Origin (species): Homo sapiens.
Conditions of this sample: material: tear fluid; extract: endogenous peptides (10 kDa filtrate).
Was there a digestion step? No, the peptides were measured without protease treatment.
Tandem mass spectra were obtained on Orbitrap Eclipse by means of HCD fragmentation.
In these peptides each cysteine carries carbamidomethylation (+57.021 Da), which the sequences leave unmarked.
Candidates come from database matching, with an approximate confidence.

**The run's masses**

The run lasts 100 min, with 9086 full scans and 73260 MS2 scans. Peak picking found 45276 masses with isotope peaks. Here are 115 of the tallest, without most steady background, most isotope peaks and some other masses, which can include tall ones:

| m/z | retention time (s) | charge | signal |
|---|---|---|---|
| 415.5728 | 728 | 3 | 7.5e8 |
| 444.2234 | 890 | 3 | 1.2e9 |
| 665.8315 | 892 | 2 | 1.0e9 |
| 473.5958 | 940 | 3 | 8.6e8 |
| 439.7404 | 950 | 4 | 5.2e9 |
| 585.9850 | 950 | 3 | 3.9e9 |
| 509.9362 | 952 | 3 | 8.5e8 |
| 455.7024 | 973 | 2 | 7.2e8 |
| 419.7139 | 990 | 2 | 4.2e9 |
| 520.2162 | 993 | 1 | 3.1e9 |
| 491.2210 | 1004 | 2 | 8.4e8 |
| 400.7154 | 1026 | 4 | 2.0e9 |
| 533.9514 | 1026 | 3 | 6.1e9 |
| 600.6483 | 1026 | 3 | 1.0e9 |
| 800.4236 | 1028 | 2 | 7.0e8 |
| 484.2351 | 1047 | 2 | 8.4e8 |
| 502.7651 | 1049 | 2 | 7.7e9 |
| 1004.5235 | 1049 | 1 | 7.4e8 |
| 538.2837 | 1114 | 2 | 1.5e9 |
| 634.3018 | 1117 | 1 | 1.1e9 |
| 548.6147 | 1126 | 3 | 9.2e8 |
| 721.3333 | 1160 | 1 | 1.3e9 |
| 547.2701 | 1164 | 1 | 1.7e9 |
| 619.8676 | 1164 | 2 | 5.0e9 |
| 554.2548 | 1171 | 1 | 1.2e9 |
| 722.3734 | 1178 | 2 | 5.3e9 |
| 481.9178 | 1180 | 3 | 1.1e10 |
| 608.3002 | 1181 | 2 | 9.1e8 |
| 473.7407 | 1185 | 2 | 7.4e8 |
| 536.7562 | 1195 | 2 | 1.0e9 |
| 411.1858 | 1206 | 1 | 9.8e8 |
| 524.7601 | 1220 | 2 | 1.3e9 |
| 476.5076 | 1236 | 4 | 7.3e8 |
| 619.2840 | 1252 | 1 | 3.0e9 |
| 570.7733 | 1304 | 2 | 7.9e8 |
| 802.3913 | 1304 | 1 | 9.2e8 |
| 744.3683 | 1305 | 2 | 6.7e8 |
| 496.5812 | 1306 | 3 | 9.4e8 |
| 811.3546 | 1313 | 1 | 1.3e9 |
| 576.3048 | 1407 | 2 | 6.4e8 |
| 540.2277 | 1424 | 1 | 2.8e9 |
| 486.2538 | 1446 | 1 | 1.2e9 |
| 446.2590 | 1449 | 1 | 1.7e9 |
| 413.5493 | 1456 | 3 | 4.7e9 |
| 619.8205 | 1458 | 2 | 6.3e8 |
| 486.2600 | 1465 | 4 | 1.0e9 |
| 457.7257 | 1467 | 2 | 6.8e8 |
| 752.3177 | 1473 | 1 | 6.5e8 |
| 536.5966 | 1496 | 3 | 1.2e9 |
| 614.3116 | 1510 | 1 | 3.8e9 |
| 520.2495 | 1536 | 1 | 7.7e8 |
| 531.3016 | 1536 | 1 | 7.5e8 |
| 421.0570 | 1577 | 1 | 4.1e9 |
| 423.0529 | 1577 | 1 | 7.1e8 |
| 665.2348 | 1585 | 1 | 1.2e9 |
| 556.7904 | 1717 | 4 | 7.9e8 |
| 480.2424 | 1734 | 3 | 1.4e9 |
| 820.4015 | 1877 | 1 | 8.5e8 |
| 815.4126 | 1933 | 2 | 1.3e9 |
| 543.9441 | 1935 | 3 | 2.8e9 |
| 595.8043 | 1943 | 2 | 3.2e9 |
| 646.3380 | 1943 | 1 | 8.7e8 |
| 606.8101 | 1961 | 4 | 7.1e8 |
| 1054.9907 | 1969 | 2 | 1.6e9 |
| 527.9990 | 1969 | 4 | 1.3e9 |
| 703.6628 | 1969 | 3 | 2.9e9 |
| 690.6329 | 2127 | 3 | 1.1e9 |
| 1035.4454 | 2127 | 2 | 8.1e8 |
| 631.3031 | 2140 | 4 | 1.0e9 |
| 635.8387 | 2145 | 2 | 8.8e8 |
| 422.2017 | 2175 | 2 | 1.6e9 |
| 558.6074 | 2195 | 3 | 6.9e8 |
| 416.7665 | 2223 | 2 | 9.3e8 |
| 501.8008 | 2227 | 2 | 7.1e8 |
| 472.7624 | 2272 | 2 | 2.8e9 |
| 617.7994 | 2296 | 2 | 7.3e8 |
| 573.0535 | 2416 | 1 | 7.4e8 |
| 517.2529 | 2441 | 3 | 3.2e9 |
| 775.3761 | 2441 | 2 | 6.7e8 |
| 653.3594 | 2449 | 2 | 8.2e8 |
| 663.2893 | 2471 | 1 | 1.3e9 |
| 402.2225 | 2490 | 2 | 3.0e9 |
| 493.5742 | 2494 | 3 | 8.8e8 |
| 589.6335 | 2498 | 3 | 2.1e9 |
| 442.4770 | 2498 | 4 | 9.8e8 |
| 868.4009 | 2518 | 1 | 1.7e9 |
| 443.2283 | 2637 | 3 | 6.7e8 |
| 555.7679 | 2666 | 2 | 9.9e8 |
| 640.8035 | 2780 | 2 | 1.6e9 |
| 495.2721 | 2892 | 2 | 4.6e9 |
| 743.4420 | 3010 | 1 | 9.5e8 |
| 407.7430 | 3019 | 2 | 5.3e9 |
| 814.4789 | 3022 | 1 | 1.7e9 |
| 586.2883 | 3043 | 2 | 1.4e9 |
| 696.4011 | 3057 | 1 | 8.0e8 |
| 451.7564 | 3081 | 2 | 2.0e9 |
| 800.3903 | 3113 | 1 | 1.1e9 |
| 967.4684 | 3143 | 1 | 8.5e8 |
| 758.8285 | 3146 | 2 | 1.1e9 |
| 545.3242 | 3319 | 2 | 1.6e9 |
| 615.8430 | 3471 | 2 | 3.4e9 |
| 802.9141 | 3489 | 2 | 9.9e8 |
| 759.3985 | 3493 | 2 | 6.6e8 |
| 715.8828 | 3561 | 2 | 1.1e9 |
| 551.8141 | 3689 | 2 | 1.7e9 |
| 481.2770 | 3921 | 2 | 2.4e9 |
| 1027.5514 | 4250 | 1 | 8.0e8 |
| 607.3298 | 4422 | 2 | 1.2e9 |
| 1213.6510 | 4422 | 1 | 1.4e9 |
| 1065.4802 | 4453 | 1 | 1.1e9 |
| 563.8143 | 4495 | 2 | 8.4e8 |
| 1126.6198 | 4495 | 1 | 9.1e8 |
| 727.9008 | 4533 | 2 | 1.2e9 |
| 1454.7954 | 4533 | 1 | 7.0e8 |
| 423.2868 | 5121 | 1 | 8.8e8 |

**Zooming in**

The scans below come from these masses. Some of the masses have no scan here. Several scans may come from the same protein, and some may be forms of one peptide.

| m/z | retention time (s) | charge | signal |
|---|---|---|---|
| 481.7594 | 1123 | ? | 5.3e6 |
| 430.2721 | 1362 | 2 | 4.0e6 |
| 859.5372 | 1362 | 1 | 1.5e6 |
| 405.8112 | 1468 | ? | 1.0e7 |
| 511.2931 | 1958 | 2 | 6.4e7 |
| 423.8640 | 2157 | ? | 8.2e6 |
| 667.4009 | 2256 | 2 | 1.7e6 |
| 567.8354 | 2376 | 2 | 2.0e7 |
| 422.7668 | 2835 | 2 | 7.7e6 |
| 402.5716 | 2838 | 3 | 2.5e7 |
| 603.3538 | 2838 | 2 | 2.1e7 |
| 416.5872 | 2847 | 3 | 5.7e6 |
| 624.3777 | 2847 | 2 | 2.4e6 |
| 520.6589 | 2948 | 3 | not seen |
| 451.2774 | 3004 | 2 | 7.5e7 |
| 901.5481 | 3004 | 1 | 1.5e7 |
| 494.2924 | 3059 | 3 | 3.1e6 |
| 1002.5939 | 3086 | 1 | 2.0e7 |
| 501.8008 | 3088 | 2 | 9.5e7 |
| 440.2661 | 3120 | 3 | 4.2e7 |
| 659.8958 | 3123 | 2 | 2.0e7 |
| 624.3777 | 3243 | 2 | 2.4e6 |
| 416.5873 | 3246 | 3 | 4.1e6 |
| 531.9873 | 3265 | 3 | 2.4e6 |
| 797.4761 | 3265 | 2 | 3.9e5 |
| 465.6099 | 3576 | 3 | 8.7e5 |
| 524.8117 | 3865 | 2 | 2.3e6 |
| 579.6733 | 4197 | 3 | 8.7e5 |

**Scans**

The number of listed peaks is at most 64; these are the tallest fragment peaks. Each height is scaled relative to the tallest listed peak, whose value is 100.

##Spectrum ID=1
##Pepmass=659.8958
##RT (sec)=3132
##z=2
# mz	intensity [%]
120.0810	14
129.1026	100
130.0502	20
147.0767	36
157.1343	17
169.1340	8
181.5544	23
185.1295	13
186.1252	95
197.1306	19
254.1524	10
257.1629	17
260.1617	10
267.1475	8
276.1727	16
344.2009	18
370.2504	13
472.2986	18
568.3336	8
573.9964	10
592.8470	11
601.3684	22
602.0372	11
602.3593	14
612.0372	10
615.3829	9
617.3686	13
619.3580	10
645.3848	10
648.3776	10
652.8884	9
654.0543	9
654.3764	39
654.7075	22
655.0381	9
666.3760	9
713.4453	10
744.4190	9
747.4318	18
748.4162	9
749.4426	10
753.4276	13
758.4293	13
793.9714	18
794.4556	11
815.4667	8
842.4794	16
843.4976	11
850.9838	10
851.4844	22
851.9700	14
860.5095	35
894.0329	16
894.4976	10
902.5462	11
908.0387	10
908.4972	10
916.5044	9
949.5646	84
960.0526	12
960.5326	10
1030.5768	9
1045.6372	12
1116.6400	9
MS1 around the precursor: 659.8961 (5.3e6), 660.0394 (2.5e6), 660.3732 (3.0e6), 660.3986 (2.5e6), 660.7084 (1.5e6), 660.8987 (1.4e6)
Plausible peptides:
* LAGKPVFKFQLA 98%
Annotated peaks: 120.0810 imm. F, 157.1343 a2, 185.1295 b2, 370.2504 b4, 615.3829 b11++, 713.4453 b7, 949.5646 y8

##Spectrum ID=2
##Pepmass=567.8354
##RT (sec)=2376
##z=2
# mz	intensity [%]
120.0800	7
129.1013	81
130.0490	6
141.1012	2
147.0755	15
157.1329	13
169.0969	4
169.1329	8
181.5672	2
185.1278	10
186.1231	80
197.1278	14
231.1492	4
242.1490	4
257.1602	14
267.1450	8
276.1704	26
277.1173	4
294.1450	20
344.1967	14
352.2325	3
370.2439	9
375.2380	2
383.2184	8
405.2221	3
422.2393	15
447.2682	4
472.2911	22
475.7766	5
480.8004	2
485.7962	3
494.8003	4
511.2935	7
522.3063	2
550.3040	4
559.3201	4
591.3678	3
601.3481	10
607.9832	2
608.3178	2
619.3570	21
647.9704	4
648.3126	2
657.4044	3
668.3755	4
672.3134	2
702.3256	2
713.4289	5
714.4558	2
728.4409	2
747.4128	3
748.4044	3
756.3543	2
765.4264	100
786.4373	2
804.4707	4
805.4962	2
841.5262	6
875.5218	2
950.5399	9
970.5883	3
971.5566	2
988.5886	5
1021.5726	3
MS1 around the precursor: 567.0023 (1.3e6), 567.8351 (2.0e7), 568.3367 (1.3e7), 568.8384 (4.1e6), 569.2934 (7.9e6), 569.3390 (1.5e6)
Compared with scan 1, this peptide measures about 184.12 Da lighter. Shared peaks include that scan's b2, b4 and b7. Moved by the same mass: scan 1's y8 to 765.4264 (y6 here).
Plausible peptides:
* LAGKPVFKFQ 99%
Annotated peaks: 120.0800 imm. F, 130.0490 y1-NH3, 147.0755 y1, 157.1329 a2, 169.1329 PV-CO internal, 185.1278 b2, 186.1231 GK internal, 197.1278 PV internal, 242.1490 b3, 257.1602 AGK internal, 276.1704 FK internal, 277.1173 y2-NH3, 294.1450 y2, 344.1967 PVF internal, 352.2325 b4-H2O, 370.2439 b4, 375.2380 VFK internal, 383.2184 y6++, 422.2393 y3, 447.2682 y7++, 472.2911 KPVF internal, 475.7766 y8++, 485.7962 b9-H2O++, 494.8003 b9++, 511.2935 y9++, 522.3063 VFKF internal, 559.3201 precursor-NH3++, 619.3570 PVFKF internal, 668.3755 y5, 713.4289 b7, 748.4044 y6-NH3, 765.4264 y6, 841.5262 b8, 950.5399 y8, 970.5883 b9-H2O, 971.5566 b9-NH3, 988.5886 b9, 1021.5726 y9

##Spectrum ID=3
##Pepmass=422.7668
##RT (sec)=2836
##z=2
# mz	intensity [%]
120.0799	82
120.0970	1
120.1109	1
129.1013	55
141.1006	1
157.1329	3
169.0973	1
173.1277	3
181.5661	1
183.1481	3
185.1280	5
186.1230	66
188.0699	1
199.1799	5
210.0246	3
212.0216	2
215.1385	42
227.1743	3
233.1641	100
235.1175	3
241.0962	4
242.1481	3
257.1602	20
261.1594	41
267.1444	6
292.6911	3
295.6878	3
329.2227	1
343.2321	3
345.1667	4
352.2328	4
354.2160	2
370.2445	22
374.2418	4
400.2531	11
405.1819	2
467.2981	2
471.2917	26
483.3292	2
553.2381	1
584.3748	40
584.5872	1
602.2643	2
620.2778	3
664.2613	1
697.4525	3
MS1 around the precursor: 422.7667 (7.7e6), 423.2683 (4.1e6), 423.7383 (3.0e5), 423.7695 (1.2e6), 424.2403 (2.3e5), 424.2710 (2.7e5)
Plausible peptides:
* FLLAGKPV 99%
Annotated peaks: 120.0799 imm. F, 157.1329 LA-CO internal, 185.1280 LA internal, 186.1230 GK internal, 199.1799 LL-CO internal, 215.1385 y2, 227.1743 LL internal, 233.1641 a2, 242.1481 LAG internal, 257.1602 AGK internal, 261.1594 b2, 292.6911 y6++, 343.2321 y3, 370.2445 LAGK internal, 374.2418 b3, 400.2531 y4, 471.2917 y5, 584.3748 y6, 697.4525 y7

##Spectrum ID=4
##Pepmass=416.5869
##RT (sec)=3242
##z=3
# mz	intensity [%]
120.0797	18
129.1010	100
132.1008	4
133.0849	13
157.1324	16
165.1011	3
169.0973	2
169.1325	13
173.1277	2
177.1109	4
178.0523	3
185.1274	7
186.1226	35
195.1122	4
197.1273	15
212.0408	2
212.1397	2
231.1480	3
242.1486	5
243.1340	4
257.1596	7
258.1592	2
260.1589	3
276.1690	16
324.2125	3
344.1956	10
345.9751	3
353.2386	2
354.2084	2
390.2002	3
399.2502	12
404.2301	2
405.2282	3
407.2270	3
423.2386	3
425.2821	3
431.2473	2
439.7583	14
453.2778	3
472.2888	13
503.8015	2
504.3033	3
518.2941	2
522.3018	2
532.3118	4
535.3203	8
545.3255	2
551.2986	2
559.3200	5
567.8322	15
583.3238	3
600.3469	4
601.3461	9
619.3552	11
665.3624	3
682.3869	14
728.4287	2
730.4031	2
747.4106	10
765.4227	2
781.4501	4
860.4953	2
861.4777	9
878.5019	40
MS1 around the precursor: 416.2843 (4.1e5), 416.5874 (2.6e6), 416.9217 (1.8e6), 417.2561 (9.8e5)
Relative to scan 2, the neutral mass is about 113.08 Da heavier. The peaks in common include that scan's b2 and b3. Shifted by that mass: scan 2's y1 to 260.1589 (y2 here), y2 to 407.2270 (y3 here), y3 to 535.3203 (y4 here), y5 to 781.4501 (y6 here), y6 to 878.5019 (y7 here).
Plausible peptides:
* LAGKPVFKFQL 99%
Annotated peaks: 120.0797 imm. F, 132.1008 y1, 157.1324 a2, 177.1109 b4-NH3++, 185.1274 b2, 242.1486 b3, 243.1340 y2-NH3, 257.1596 AGK internal, 260.1589 y2, 344.1956 PVF internal, 354.2084 AGKP internal, 390.2002 y3-NH3, 407.2270 y3, 423.2386 FKF internal, 431.2473 y7-NH3++, 439.7583 y7++, 472.2888 KPVF internal, 503.8015 y8++, 518.2941 y4-NH3, 522.3018 VFKF internal, 532.3118 y9++, 535.3203 y4, 559.3200 y10-NH3++, 567.8322 y10++, 619.3552 PVFKF internal, 665.3624 y5-NH3, 682.3869 y5, 747.4106 PVFKFQ internal, 781.4501 y6, 861.4777 y7-NH3, 878.5019 y7

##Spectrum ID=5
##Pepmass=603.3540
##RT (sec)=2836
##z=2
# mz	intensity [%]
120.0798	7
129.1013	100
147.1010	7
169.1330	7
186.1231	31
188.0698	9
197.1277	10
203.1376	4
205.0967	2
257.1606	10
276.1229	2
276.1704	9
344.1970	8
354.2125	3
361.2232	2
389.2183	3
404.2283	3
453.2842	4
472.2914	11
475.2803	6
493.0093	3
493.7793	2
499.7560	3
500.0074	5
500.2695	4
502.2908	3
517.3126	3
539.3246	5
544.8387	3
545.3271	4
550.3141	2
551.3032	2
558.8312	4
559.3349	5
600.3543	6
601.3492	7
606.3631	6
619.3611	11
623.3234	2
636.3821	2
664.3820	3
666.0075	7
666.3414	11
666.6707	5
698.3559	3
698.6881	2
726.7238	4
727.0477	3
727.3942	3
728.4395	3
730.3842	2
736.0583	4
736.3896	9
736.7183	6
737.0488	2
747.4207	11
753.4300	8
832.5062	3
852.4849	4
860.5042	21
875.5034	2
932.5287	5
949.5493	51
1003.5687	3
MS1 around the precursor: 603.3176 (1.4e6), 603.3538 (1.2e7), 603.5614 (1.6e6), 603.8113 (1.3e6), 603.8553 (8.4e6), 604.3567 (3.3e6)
Relative to scan 1, this peptide measures about 113.08 Da lighter. The peaks in common include scan 1's y8. Moved by the same mass, divided by the ion's charge: scan 1's b4 to 257.1606 (b3 here), b7 to 600.3543 (b6 here), b11++ to 558.8312 (b10++ here).
Plausible peptides:
* AGKPVFKFQLA 99%
Annotated peaks: 120.0798 imm. F, 203.1376 y2, 257.1606 b3, 344.1970 PVF internal, 354.2125 b4, 389.2183 FQL internal, 404.2283 KFQ internal, 453.2842 b5, 472.2914 KPVF internal, 475.2803 y8++, 493.7793 b9-NH3++, 502.2908 b9++, 517.3126 KFQL internal, 539.3246 y9++, 550.3141 b10-NH3++, 558.8312 b10++, 559.3349 y10-NH3++, 600.3543 b6, 606.3631 y5, 619.3611 PVFKF internal, 728.4395 b7, 736.3896 y6-NH3, 747.4207 PVFKFQ internal, 753.4300 y6, 852.4849 y7, 875.5034 b8, 932.5287 y8-NH3, 949.5493 y8, 1003.5687 b9

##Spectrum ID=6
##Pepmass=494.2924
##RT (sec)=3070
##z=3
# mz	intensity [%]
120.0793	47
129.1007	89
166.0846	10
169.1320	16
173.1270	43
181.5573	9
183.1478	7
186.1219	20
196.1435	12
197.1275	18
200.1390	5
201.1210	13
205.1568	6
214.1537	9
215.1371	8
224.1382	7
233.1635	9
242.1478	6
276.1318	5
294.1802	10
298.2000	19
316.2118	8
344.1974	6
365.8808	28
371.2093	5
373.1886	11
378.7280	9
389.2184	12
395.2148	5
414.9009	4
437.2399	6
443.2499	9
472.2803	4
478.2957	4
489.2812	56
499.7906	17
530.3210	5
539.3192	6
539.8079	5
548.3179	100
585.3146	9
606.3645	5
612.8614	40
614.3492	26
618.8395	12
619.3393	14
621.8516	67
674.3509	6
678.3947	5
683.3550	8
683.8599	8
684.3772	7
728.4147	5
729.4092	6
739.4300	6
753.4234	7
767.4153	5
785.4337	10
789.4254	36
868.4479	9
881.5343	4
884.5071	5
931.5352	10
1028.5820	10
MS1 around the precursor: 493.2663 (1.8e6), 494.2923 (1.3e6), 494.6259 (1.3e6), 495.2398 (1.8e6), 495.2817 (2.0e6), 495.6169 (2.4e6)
Against scan 5, this peptide measures about 275.16 Da heavier. Shifted by that mass, divided by the ion's charge: scan 5's y2 to 478.2957 (y4 here), y5 to 881.5343 (y7 here), y6 to 1028.5820 (y8 here), y8++ to 612.8614 (y10++ here).
Plausible peptides:
* AGKPVFKFQLAKF 90%
Annotated peaks: 120.0793 b3-H2O++, 166.0846 y1, 294.1802 y2, 478.2957 y4, 606.3645 y5, 612.8614 y10++, 753.4234 y6, 881.5343 y7, 1028.5820 y8

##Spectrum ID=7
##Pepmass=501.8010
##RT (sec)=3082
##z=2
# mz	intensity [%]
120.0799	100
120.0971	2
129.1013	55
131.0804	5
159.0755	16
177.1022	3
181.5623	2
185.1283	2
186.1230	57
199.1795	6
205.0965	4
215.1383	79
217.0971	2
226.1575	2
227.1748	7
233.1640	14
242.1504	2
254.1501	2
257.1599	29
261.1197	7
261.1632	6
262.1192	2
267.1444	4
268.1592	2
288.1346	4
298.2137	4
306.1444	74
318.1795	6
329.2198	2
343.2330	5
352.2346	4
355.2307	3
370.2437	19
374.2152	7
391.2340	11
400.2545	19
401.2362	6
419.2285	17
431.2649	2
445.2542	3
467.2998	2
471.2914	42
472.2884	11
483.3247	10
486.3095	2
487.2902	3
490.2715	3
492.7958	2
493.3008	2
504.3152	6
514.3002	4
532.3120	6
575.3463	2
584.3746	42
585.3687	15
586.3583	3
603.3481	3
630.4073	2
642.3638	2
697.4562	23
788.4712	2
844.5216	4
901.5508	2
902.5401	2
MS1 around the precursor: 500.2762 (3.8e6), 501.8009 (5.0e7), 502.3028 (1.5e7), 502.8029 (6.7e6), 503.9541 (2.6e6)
Relative to scan 3, the neutral mass is about 158.07 Da heavier. Recurring here: that scan's y2, y3, y4, y5, y6 and y7. Moved by the same mass: that scan's b2 to 419.2285 (b4 here), b3 to 532.3120 (b5 here).
Plausible peptides:
* TGFLLAGKPV 99%
Annotated peaks: 120.0799 imm. F, 131.0804 a2, 159.0755 b2, 177.1022 GF-CO internal, 185.1283 LA internal, 186.1230 GK internal, 199.1795 LL-CO internal, 205.0965 GF internal, 215.1383 y2, 227.1748 LL internal, 242.1504 LAG internal, 257.1599 AGK internal, 288.1346 b3-H2O, 298.2137 LLA internal, 306.1444 b3, 318.1795 GFL internal, 343.2330 y3, 355.2307 LLAG internal, 370.2437 LAGK internal, 391.2340 a4, 400.2545 y4, 419.2285 b4, 431.2649 GFLL internal, 471.2914 y5, 492.7958 precursor-H2O++, 493.3008 precursor-H2O++ isotope, 504.3152 a5, 514.3002 b5-H2O, 532.3120 b5, 584.3746 y6, 603.3481 b6, 642.3638 b7-H2O, 697.4562 y7, 788.4712 b8, 844.5216 y8, 901.5508 y9

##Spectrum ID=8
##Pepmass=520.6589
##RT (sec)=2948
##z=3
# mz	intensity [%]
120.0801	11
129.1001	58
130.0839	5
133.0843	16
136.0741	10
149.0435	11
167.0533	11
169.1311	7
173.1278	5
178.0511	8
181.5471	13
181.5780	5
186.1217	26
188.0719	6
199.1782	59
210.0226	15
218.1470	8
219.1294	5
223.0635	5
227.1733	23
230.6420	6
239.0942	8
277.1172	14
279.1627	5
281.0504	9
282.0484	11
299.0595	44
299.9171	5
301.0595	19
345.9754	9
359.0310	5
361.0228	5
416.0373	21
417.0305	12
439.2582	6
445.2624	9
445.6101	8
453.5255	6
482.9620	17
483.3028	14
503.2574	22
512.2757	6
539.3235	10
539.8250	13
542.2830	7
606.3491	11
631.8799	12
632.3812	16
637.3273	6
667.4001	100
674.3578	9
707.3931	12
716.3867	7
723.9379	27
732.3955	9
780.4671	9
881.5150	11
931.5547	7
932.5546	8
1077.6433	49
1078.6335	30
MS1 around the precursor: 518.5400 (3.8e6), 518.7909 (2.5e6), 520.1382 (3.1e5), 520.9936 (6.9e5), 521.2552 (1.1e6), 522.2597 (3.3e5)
Plausible peptides:
* LLAGKPVFKFQLAK 99%
Annotated peaks: 120.0801 imm. F, 129.1001 y1-H2O, 130.0839 y1-NH3, 199.1782 a2, 218.1470 y2, 227.1733 b2, 482.9620 y13+++, 539.3235 y9++, 539.8250 y9++ isotope, 606.3491 y5, 631.8799 y11++, 632.3812 y11++ isotope, 667.4001 y12++, 723.9379 y13++, 881.5150 y7, 1077.6433 y9

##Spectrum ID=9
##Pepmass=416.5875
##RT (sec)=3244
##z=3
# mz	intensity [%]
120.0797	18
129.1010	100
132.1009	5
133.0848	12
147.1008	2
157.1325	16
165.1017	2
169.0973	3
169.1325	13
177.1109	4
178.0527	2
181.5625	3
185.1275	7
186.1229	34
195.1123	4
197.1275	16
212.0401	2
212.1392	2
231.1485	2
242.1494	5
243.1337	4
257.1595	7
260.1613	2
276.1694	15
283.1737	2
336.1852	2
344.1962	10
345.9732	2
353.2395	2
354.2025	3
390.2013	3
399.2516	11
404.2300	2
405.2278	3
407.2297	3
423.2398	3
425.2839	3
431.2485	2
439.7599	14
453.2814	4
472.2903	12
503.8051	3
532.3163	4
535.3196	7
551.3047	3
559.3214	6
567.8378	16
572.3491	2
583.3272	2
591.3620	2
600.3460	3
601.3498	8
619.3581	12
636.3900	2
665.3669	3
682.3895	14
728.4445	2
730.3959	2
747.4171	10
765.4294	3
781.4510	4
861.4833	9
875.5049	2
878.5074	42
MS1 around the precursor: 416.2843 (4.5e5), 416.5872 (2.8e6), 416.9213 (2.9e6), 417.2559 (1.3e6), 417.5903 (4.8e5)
Same precursor as scan 4 and at about the same time. The peaks in common include scan 4's y4, y5, y6, y7, y7++, y8++, y9++ and y10++.
Plausible peptides:
* LAGKPVFKFQL 99%
Annotated peaks: 120.0797 imm. F, 132.1009 y1, 157.1325 a2, 177.1109 b4-NH3++, 185.1275 b2, 242.1494 b3, 243.1337 y2-NH3, 257.1595 AGK internal, 260.1613 y2, 283.1737 GKP internal, 344.1962 PVF internal, 390.2013 y3-NH3, 404.2300 KFQ internal, 407.2297 y3, 423.2398 FKF internal, 431.2485 y7-NH3++, 439.7599 y7++, 472.2903 KPVF internal, 503.8051 y8++, 532.3163 y9++, 535.3196 y4, 559.3214 y10-NH3++, 567.8378 y10++, 619.3581 PVFKF internal, 665.3669 y5-NH3, 682.3895 y5, 747.4171 PVFKFQ internal, 781.4510 y6, 861.4833 y7-NH3, 878.5074 y7

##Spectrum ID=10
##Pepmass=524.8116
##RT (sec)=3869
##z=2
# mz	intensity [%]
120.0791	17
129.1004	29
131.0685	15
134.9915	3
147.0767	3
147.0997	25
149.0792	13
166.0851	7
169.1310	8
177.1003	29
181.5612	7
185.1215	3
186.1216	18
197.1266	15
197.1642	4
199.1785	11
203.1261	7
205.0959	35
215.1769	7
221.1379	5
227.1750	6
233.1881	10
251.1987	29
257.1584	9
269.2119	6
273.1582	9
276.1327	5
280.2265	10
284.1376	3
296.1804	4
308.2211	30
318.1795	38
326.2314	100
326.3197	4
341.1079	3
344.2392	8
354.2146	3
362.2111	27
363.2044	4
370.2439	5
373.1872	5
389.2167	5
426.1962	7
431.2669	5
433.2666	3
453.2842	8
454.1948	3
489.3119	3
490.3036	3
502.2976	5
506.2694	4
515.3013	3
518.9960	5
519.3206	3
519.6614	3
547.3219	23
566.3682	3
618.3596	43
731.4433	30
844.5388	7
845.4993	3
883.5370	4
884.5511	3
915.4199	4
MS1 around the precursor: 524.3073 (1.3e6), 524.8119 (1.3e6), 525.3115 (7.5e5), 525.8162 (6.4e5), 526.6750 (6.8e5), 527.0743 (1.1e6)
Plausible peptides:
* GFLLAGKPVF 99%
Annotated peaks: 120.0791 imm. F, 166.0851 y1, 177.1003 a2, 205.0959 b2, 257.1584 AGK internal, 318.1795 b3, 354.2146 AGKP internal, 362.2111 y3, 370.2439 LAGK internal, 431.2669 b4, 433.2666 b9-H2O++, 490.3036 y4, 502.2976 b5, 547.3219 y5, 618.3596 y6, 731.4433 y7, 844.5388 y8, 883.5370 b9

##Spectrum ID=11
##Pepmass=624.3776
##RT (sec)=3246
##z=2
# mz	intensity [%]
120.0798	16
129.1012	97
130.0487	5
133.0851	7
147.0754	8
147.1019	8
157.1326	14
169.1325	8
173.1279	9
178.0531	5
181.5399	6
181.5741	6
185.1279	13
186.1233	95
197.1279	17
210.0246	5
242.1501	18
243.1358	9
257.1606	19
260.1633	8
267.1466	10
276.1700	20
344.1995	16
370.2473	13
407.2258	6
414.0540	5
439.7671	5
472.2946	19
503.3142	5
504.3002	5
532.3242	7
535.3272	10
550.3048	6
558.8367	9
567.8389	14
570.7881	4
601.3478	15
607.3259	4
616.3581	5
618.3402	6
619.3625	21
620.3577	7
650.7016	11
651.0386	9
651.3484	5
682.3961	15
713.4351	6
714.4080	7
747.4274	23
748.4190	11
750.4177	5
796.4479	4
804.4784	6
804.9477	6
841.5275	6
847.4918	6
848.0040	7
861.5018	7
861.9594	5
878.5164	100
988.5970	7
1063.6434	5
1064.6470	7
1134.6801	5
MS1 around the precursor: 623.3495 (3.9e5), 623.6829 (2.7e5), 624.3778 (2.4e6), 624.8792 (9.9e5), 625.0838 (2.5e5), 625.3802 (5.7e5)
The same neutral mass as scan 9, at another charge and at about the same time. The peaks in common include that scan's y2, y3, y4, y5, y7, y7++, y9++ and y10++.
Plausible peptides:
* LAGKPVFKFQL 99%
Annotated peaks: 120.0798 imm. F, 157.1326 a2, 185.1279 b2, 242.1501 b3, 243.1358 y2-NH3, 257.1606 AGK internal, 260.1633 y2, 344.1995 PVF internal, 370.2473 b4, 407.2258 y3, 439.7671 y7++, 472.2946 KPVF internal, 532.3242 y9++, 535.3272 y4, 558.8367 b10++, 567.8389 y10++, 619.3625 PVFKF internal, 682.3961 y5, 713.4351 b7, 747.4274 PVFKFQ internal, 841.5275 b8, 861.5018 y7-NH3, 878.5164 y7, 988.5970 b9, 1063.6434 y9, 1134.6801 y10

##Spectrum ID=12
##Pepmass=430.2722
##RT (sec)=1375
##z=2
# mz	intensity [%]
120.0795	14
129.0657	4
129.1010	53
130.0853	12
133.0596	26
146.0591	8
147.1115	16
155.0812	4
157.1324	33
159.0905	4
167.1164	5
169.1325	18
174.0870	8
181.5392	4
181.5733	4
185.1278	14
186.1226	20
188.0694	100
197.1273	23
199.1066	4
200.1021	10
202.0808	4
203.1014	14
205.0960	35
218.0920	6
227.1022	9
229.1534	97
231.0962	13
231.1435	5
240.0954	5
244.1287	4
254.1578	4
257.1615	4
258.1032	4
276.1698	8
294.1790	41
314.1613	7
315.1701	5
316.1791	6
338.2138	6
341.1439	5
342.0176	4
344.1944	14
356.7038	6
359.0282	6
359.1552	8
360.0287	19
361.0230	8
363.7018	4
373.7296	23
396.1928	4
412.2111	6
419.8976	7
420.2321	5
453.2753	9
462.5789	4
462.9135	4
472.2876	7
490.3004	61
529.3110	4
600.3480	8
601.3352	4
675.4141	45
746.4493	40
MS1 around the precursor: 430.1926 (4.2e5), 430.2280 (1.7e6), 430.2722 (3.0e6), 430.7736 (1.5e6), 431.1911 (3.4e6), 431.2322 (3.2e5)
Compared with scan 2, this peptide measures about 275.13 Da lighter. Shared peaks include that scan's b2. Moved by the same mass, divided by the ion's charge: scan 2's y3 to 147.1115 (y1 here), y6 to 490.3004 (y4 here), y8 to 675.4141 (y6 here), y8++ to 338.2138 (y6++ here), y9 to 746.4493 (y7 here).
Plausible peptides:
* LAGKPVFK 99%
Annotated peaks: 120.0795 imm. F, 129.1010 y1-H2O, 130.0853 y1-NH3, 147.1115 y1, 157.1324 a2, 167.1164 b2-H2O, 185.1278 b2, 257.1615 AGK internal, 276.1698 y2-H2O, 294.1790 y2, 338.2138 y6++, 344.1944 PVF internal, 373.7296 y7++, 472.2876 y4-H2O, 490.3004 y4, 675.4141 y6, 746.4493 y7

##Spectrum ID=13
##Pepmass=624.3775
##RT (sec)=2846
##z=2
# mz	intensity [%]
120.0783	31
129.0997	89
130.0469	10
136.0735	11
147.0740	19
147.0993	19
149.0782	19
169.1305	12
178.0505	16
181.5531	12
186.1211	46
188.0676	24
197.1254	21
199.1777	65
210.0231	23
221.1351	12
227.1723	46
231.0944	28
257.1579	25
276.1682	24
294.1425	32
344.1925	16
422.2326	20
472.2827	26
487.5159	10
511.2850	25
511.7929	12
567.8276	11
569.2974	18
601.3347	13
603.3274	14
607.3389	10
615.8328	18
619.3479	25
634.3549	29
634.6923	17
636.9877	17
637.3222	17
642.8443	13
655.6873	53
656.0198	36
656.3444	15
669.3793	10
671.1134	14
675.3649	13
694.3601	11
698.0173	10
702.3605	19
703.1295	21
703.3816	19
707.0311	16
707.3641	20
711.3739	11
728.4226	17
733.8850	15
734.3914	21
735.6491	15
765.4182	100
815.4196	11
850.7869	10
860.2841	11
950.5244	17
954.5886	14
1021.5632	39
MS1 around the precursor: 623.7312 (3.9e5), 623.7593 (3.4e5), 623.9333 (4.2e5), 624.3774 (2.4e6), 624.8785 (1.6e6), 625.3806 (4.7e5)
Against scan 2, the neutral mass is about 113.08 Da heavier. The peaks in common include that scan's y1, y2, y3, y6, y8, y9 and y9++. Shifted by that mass: scan 2's b8 to 954.5886 (b9 here).
Plausible peptides:
* LLAGKPVFKFQ 99%
Annotated peaks: 120.0783 imm. F, 130.0469 y1-NH3, 147.0740 y1, 199.1777 a2, 227.1723 b2, 257.1579 AGK internal, 294.1425 y2, 344.1925 PVF internal, 422.2326 y3, 472.2827 KPVF internal, 511.2850 y9++, 567.8276 y10++, 569.2974 y4, 619.3479 PVFKF internal, 765.4182 y6, 950.5244 y8, 954.5886 b9, 1021.5632 y9

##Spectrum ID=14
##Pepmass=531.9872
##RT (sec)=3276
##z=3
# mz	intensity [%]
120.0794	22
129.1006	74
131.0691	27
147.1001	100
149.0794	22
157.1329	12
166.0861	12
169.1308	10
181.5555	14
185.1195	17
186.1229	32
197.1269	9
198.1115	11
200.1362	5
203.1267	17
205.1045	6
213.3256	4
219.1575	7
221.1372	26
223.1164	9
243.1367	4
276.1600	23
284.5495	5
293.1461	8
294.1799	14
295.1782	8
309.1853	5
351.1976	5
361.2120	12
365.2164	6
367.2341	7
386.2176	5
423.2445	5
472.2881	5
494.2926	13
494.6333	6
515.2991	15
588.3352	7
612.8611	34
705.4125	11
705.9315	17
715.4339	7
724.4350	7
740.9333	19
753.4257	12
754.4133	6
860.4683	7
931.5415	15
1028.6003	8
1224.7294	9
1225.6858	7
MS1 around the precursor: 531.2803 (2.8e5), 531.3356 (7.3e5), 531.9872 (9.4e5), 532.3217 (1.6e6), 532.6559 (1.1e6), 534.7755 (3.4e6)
Relative to scan 6, this peptide measures about 113.08 Da heavier. Shared peaks include scan 6's y1, y2, y6, y8 and y10++.
Plausible peptides:
* LAGKPVFKFQLAKF 99%
Annotated peaks: 120.0794 imm. F, 157.1329 a2, 166.0861 y1, 294.1799 y2, 365.2164 y3, 472.2881 KPVF internal, 494.2926 y13+++, 612.8611 y10++, 705.4125 y12++, 705.9315 b13-H2O++, 740.9333 y13++, 753.4257 y6, 1028.6003 y8, 1224.7294 y10

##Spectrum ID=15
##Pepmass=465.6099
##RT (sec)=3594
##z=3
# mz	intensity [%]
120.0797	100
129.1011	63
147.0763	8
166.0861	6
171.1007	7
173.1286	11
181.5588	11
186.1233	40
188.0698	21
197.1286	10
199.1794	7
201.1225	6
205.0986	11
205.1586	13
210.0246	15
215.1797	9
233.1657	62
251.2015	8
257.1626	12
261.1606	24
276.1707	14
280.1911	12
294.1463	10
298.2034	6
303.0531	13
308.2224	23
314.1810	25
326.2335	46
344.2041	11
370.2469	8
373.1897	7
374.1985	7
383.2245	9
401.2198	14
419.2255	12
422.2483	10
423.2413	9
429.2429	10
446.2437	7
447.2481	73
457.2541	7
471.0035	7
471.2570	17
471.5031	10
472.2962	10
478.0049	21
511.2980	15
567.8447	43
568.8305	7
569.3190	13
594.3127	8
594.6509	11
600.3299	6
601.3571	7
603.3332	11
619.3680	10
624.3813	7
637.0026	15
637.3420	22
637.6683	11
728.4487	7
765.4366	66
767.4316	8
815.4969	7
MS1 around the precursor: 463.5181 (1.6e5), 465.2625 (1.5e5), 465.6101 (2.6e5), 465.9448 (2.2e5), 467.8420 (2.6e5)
Compared with scan 13, the neutral mass is about 147.07 Da heavier. Recurring here: that scan's y1, y2 and y9++.
Plausible peptides:
* FLLAGKPVFKFQ 99%
Annotated peaks: 120.0797 imm. F, 147.0763 y1, 233.1657 a2, 257.1626 AGK internal, 261.1606 b2, 294.1463 y2, 370.2469 LAGK internal, 383.2245 y6++, 422.2483 y3, 423.2413 FKF internal, 472.2962 KPVF internal, 511.2980 y9++, 567.8447 y10++, 569.3190 y4, 619.3680 PVFKF internal, 624.3813 y11++, 765.4366 y6

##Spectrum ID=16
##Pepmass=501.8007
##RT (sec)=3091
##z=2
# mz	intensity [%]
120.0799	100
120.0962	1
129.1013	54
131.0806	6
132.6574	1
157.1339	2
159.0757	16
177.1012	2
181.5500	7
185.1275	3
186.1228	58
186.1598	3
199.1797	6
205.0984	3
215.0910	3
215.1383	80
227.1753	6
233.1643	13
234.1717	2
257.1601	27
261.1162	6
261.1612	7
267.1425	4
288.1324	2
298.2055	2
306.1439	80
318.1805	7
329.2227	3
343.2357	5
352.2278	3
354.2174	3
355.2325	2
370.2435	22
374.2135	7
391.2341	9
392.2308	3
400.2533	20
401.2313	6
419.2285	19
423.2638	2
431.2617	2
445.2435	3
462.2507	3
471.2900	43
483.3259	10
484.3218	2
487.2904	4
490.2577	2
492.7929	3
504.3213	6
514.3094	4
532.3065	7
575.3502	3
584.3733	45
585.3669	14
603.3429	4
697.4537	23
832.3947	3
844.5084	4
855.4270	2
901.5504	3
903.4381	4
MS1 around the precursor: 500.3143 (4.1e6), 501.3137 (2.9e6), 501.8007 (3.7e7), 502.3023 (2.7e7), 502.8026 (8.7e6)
Same precursor as scan 7 and at about the same time. The peaks in common include scan 7's b6, y2, y3, y4, y5, y6, y7 and y9.
Plausible peptides:
* TGFLLAGKPV 99%
Annotated peaks: 120.0799 imm. F, 131.0806 a2, 157.1339 LA-CO internal, 159.0757 b2, 177.1012 GF-CO internal, 185.1275 LA internal, 186.1228 GK internal, 199.1797 LL-CO internal, 205.0984 GF internal, 215.1383 y2, 227.1753 LL internal, 257.1601 AGK internal, 288.1324 b3-H2O, 306.1439 b3, 318.1805 GFL internal, 343.2357 y3, 355.2325 LLAG internal, 370.2435 LAGK internal, 391.2341 a4, 400.2533 y4, 419.2285 b4, 431.2617 GFLL internal, 471.2900 y5, 492.7929 precursor-H2O++, 514.3094 b5-H2O, 532.3065 b5, 575.3502 a6, 584.3733 y6, 603.3429 b6, 697.4537 y7, 901.5504 y9

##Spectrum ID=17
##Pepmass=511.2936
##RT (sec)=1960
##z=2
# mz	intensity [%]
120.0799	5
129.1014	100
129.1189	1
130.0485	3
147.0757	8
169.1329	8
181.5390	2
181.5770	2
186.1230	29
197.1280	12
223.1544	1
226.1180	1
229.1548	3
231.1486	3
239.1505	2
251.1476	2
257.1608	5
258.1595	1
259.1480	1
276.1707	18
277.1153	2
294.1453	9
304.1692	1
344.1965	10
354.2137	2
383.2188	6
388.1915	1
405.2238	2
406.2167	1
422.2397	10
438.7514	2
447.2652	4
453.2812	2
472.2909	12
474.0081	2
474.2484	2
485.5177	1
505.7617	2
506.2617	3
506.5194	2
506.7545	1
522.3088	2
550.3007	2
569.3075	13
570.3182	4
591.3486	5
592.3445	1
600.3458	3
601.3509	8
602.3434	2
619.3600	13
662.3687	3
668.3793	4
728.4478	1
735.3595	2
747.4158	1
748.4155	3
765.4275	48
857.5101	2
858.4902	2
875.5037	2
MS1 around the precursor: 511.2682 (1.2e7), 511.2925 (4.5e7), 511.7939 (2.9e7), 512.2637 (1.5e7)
Relative to scan 2, the neutral mass is about 113.08 Da lighter. Recurring here: scan 2's y1, y2, y3, y5, y6, y6++ and y7++. Shifted by that mass: that scan's b4 to 257.1608 (b3 here), b7 to 600.3458 (b6 here), b8 to 728.4478 (b7 here), b9 to 875.5037 (b8 here).
Plausible peptides:
* AGKPVFKFQ 99%
Annotated peaks: 120.0799 imm. F, 130.0485 y1-NH3, 147.0757 y1, 239.1505 b3-H2O, 257.1608 b3, 277.1153 y2-NH3, 294.1453 y2, 344.1965 PVF internal, 354.2137 b4, 383.2188 y6++, 422.2397 y3, 438.7514 y7-NH3++, 447.2652 y7++, 453.2812 b5, 472.2909 KPVF internal, 522.3088 VFKF internal, 569.3075 y4, 600.3458 b6, 619.3600 PVFKF internal, 668.3793 y5, 728.4478 b7, 765.4275 y6, 857.5101 b8-H2O, 858.4902 b8-NH3, 875.5037 b8

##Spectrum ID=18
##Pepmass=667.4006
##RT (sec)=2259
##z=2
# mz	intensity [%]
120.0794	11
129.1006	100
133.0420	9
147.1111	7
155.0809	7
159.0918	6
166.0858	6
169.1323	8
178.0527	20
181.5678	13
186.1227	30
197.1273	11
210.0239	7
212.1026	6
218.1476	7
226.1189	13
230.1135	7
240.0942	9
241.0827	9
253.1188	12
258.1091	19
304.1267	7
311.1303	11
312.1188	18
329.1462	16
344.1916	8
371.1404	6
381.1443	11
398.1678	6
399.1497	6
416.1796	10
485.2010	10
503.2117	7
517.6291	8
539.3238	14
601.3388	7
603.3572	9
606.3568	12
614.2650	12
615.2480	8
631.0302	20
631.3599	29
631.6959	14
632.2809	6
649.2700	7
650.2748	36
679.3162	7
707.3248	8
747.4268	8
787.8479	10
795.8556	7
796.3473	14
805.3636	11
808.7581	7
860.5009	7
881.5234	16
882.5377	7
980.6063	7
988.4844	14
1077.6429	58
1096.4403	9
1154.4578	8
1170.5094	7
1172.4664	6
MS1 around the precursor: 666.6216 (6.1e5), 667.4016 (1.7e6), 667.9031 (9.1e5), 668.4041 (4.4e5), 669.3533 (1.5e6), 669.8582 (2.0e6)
Relative to scan 5, this peptide measures about 128.09 Da heavier. Moved by the same mass, divided by the ion's charge: scan 5's y6 to 881.5234 (y7 here), y8 to 1077.6429 (y9 here), y8++ to 539.3238 (y9++ here).
Plausible peptides:
* AGKPVFKFQLAK 99%
Annotated peaks: 120.0794 imm. F, 129.1006 y1-H2O, 147.1111 y1, 218.1476 y2, 539.3238 y9++, 606.3568 y5, 881.5234 y7, 980.6063 y8, 1077.6429 y9

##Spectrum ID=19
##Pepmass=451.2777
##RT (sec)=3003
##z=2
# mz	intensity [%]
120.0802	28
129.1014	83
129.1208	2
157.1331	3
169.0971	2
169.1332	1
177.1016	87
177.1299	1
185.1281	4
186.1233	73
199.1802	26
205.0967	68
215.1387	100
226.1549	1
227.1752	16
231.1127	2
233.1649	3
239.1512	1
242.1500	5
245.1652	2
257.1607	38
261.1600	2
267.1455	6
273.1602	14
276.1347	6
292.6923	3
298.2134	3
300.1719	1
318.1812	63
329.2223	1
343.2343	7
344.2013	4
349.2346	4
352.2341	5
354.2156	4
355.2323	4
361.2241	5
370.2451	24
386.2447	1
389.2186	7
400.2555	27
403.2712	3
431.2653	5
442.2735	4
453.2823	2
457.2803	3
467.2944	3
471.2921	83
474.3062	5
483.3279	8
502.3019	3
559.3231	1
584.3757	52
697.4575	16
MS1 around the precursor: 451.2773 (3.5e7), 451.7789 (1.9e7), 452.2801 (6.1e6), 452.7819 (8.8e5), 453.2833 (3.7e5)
Compared with scan 3, the neutral mass is about 57.02 Da heavier. Recurring here: that scan's y2, y3, y4, y5, y6, y6++ and y7. Moved by the same mass: scan 3's b2 to 318.1812 (b3 here), b3 to 431.2653 (b4 here).
Plausible peptides:
* GFLLAGKPV 99%
Annotated peaks: 120.0802 imm. F, 157.1331 LA-CO internal, 177.1016 a2, 185.1281 LA internal, 186.1233 GK internal, 199.1802 LL-CO internal, 205.0967 b2, 215.1387 y2, 226.1549 KP internal, 227.1752 LL internal, 233.1649 FL-CO internal, 242.1500 LAG internal, 257.1607 AGK internal, 261.1600 FL internal, 292.6923 y6++, 298.2134 LLA internal, 300.1719 b3-H2O, 318.1812 b3, 343.2343 y3, 349.2346 y7++, 354.2156 AGKP internal, 355.2323 LLAG internal, 370.2451 LAGK internal, 400.2555 y4, 403.2712 a4, 431.2653 b4, 442.2735 precursor-H2O++, 471.2921 y5, 474.3062 a5, 502.3019 b5, 559.3231 b6, 584.3757 y6, 697.4575 y7

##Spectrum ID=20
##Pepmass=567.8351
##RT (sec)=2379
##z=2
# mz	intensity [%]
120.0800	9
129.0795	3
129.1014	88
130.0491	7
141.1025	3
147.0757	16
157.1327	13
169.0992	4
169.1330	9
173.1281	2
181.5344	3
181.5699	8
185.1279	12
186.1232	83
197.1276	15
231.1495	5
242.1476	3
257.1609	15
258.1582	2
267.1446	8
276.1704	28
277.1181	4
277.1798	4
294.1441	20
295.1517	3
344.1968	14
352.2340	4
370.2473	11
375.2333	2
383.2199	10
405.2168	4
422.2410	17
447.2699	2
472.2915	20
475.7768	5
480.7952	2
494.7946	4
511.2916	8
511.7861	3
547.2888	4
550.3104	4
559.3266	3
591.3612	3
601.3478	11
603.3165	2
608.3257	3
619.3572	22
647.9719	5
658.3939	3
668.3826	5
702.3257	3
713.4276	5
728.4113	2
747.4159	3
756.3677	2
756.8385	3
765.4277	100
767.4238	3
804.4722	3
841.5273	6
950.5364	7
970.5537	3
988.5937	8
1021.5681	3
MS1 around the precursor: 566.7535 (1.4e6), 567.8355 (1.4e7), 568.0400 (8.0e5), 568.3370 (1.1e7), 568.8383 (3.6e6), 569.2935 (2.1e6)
Same precursor as scan 2 and at about the same time. Recurring here: scan 2's y5, y6, y6++, y7++, y8, y8++, y9 and y9++.
Plausible peptides:
* LAGKPVFKFQ 99%
Annotated peaks: 120.0800 imm. F, 130.0491 y1-NH3, 147.0757 y1, 157.1327 a2, 169.1330 PV-CO internal, 185.1279 b2, 186.1232 GK internal, 197.1276 PV internal, 242.1476 b3, 257.1609 AGK internal, 276.1704 FK internal, 277.1181 y2-NH3, 294.1441 y2, 344.1968 PVF internal, 352.2340 b4-H2O, 370.2473 b4, 383.2199 y6++, 405.2168 y3-NH3, 422.2410 y3, 447.2699 y7++, 472.2915 KPVF internal, 475.7768 y8++, 494.7946 b9++, 511.2916 y9++, 559.3266 precursor-NH3++, 619.3572 PVFKF internal, 668.3826 y5, 713.4276 b7, 765.4277 y6, 841.5273 b8, 950.5364 y8, 988.5937 b9, 1021.5681 y9

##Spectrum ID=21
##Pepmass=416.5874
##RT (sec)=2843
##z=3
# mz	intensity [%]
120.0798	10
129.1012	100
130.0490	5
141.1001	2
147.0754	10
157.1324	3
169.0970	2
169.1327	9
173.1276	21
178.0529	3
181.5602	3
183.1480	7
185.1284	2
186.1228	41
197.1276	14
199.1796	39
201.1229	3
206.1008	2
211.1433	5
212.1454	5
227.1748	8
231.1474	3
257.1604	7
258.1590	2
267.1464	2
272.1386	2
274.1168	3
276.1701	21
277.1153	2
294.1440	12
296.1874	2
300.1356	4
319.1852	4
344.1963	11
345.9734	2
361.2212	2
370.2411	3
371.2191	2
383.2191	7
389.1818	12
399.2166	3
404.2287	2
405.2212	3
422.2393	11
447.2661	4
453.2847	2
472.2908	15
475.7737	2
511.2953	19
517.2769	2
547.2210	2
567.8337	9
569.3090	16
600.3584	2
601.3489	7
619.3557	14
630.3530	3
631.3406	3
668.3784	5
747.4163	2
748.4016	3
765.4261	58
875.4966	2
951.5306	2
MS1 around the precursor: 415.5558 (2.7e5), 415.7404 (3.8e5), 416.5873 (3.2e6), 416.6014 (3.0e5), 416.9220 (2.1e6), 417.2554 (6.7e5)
Same neutral mass as scan 13, at another charge and at about the same time. Shared peaks include that scan's b2, y1, y2, y3, y4, y6, y9++ and y10++.
Plausible peptides:
* LLAGKPVFKFQ 99%
Annotated peaks: 120.0798 imm. F, 130.0490 y1-NH3, 147.0754 y1, 199.1796 a2, 227.1748 b2, 257.1604 AGK internal, 277.1153 y2-NH3, 294.1440 y2, 344.1963 PVF internal, 370.2411 LAGK internal, 383.2191 y6++, 404.2287 y3-H2O, 422.2393 y3, 447.2661 y7++, 472.2908 KPVF internal, 475.7737 y8++, 511.2953 y9++, 567.8337 y10++, 569.3090 y4, 619.3557 PVFKF internal, 668.3784 y5, 748.4016 y6-NH3, 765.4261 y6

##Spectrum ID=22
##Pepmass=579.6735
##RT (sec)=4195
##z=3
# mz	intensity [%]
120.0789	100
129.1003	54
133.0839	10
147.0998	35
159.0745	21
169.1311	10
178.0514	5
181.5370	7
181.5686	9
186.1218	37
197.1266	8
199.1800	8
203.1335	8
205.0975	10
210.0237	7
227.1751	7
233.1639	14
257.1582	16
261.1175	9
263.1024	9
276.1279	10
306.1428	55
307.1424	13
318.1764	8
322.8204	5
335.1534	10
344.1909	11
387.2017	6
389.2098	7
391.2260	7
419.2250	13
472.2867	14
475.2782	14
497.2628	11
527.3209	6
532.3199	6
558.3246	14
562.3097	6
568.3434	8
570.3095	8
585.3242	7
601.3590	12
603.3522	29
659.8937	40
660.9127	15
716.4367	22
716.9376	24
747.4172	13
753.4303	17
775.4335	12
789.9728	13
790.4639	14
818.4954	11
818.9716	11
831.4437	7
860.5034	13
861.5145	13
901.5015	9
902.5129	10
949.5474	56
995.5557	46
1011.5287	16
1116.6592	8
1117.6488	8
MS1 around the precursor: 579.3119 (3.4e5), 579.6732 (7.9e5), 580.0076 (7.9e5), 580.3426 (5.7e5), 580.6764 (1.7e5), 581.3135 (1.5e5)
Relative to scan 5, the neutral mass is about 531.31 Da heavier. The peaks in common include that scan's y6, y8 and y8++.
Plausible peptides:
* TGFLLAGKPVFKFQLA 99%
Annotated peaks: 120.0789 imm. F, 159.0745 b2, 257.1582 AGK internal, 306.1428 b3, 419.2250 b4, 475.2782 y8++, 532.3199 b5, 603.3522 b6, 659.8937 y12++, 716.4367 y13++, 716.9376 y13++ isotope, 747.4172 PVFKFQ internal, 753.4303 y6, 789.9728 y14++, 818.4954 y15++, 949.5474 y8, 1117.6488 y10-NH3

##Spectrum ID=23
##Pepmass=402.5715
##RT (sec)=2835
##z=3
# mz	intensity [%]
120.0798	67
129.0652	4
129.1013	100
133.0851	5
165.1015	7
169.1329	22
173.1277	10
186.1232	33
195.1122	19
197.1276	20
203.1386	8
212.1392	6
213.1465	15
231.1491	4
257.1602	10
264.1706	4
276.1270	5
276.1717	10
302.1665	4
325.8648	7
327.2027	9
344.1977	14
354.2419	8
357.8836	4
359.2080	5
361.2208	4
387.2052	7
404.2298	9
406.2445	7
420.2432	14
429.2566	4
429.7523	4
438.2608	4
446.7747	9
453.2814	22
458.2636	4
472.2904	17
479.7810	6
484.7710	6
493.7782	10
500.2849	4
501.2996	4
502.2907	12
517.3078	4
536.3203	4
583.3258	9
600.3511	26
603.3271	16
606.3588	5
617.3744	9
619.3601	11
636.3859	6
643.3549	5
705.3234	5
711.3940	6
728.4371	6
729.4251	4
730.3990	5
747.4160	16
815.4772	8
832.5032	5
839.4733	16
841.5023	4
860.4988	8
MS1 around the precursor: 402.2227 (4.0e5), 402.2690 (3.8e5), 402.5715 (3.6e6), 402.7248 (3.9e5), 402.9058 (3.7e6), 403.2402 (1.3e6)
Same neutral mass as scan 5, in a different charge state and at about the same time. The peaks in common include scan 5's b3, b5, b6, b7, b9++, y2 and y5.
Plausible peptides:
* AGKPVFKFQLA 99%
Annotated peaks: 120.0798 b3-H2O++, 129.0652 b2, 203.1386 y2, 257.1602 b3, 344.1977 PVF internal, 404.2298 KFQ internal, 429.2566 b8-H2O++, 429.7523 b8-NH3++, 438.2608 b8++, 453.2814 b5, 472.2904 KPVF internal, 493.7782 b9-NH3++, 502.2907 b9++, 583.3258 b6-NH3, 600.3511 b6, 606.3588 y5, 619.3601 PVFKF internal, 728.4371 b7, 747.4160 PVFKFQ internal

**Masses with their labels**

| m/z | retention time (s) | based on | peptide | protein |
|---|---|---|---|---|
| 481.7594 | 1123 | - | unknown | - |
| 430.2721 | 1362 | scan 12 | LAGKPVFK | SCGB1D1 |
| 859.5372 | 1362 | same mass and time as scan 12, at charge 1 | LAGKPVFK | SCGB1D1 |
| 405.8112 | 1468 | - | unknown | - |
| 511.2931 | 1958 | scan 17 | AGKPVFKFQ | SCGB1D1 |
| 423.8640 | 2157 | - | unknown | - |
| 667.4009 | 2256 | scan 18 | AGKPVFKFQLAK | SCGB1D1 |
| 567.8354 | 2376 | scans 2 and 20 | LAGKPVFKFQ | SCGB1D1 |
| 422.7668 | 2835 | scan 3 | FLLAGKPV | SCGB1D1 |
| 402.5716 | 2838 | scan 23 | AGKPVFKFQLA | SCGB1D1 |
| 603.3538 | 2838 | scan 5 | AGKPVFKFQLA | SCGB1D1 |
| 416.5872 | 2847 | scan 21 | LLAGKPVFKFQ | SCGB1D1 |
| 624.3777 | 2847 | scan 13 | LLAGKPVFKFQ | SCGB1D1 |
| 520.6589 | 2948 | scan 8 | LLAGKPVFKFQLAK | SCGB1D1 |
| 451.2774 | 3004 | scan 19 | GFLLAGKPV | SCGB1D1 |
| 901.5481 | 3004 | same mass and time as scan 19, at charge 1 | GFLLAGKPV | SCGB1D1 |
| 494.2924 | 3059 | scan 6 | AGKPVFKFQLAKF | SCGB1D1 |
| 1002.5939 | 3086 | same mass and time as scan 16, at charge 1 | TGFLLAGKPV | SCGB1D1 |
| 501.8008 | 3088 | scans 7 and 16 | TGFLLAGKPV | SCGB1D1 |
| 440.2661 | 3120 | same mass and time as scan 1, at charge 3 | LAGKPVFKFQLA | SCGB1D1 |
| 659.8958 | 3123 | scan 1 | LAGKPVFKFQLA | SCGB1D1 |
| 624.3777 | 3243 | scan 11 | LAGKPVFKFQL | SCGB1D1 |
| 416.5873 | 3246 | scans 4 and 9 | LAGKPVFKFQL | SCGB1D1 |
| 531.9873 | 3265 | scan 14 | LAGKPVFKFQLAKF | SCGB1D1 |
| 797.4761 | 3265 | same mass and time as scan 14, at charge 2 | LAGKPVFKFQLAKF | SCGB1D1 |
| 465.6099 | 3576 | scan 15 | FLLAGKPVFKFQ | SCGB1D1 |
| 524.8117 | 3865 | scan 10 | GFLLAGKPVF | SCGB1D1 |
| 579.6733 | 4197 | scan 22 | TGFLLAGKPVFKFQLA | SCGB1D1 |

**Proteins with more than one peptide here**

- Scans 1, 2, 3, 4, 5, 6, 7, 8, 9, 10, 11, 12, 13, 14, 15, 16, 17, 18, 19, 20, 21, 22 and 23: 17 peptides of Secretoglobin family 1D member 1 (SCGB1D1, O95968). These scans cover residues 32-49 of its 90 residues.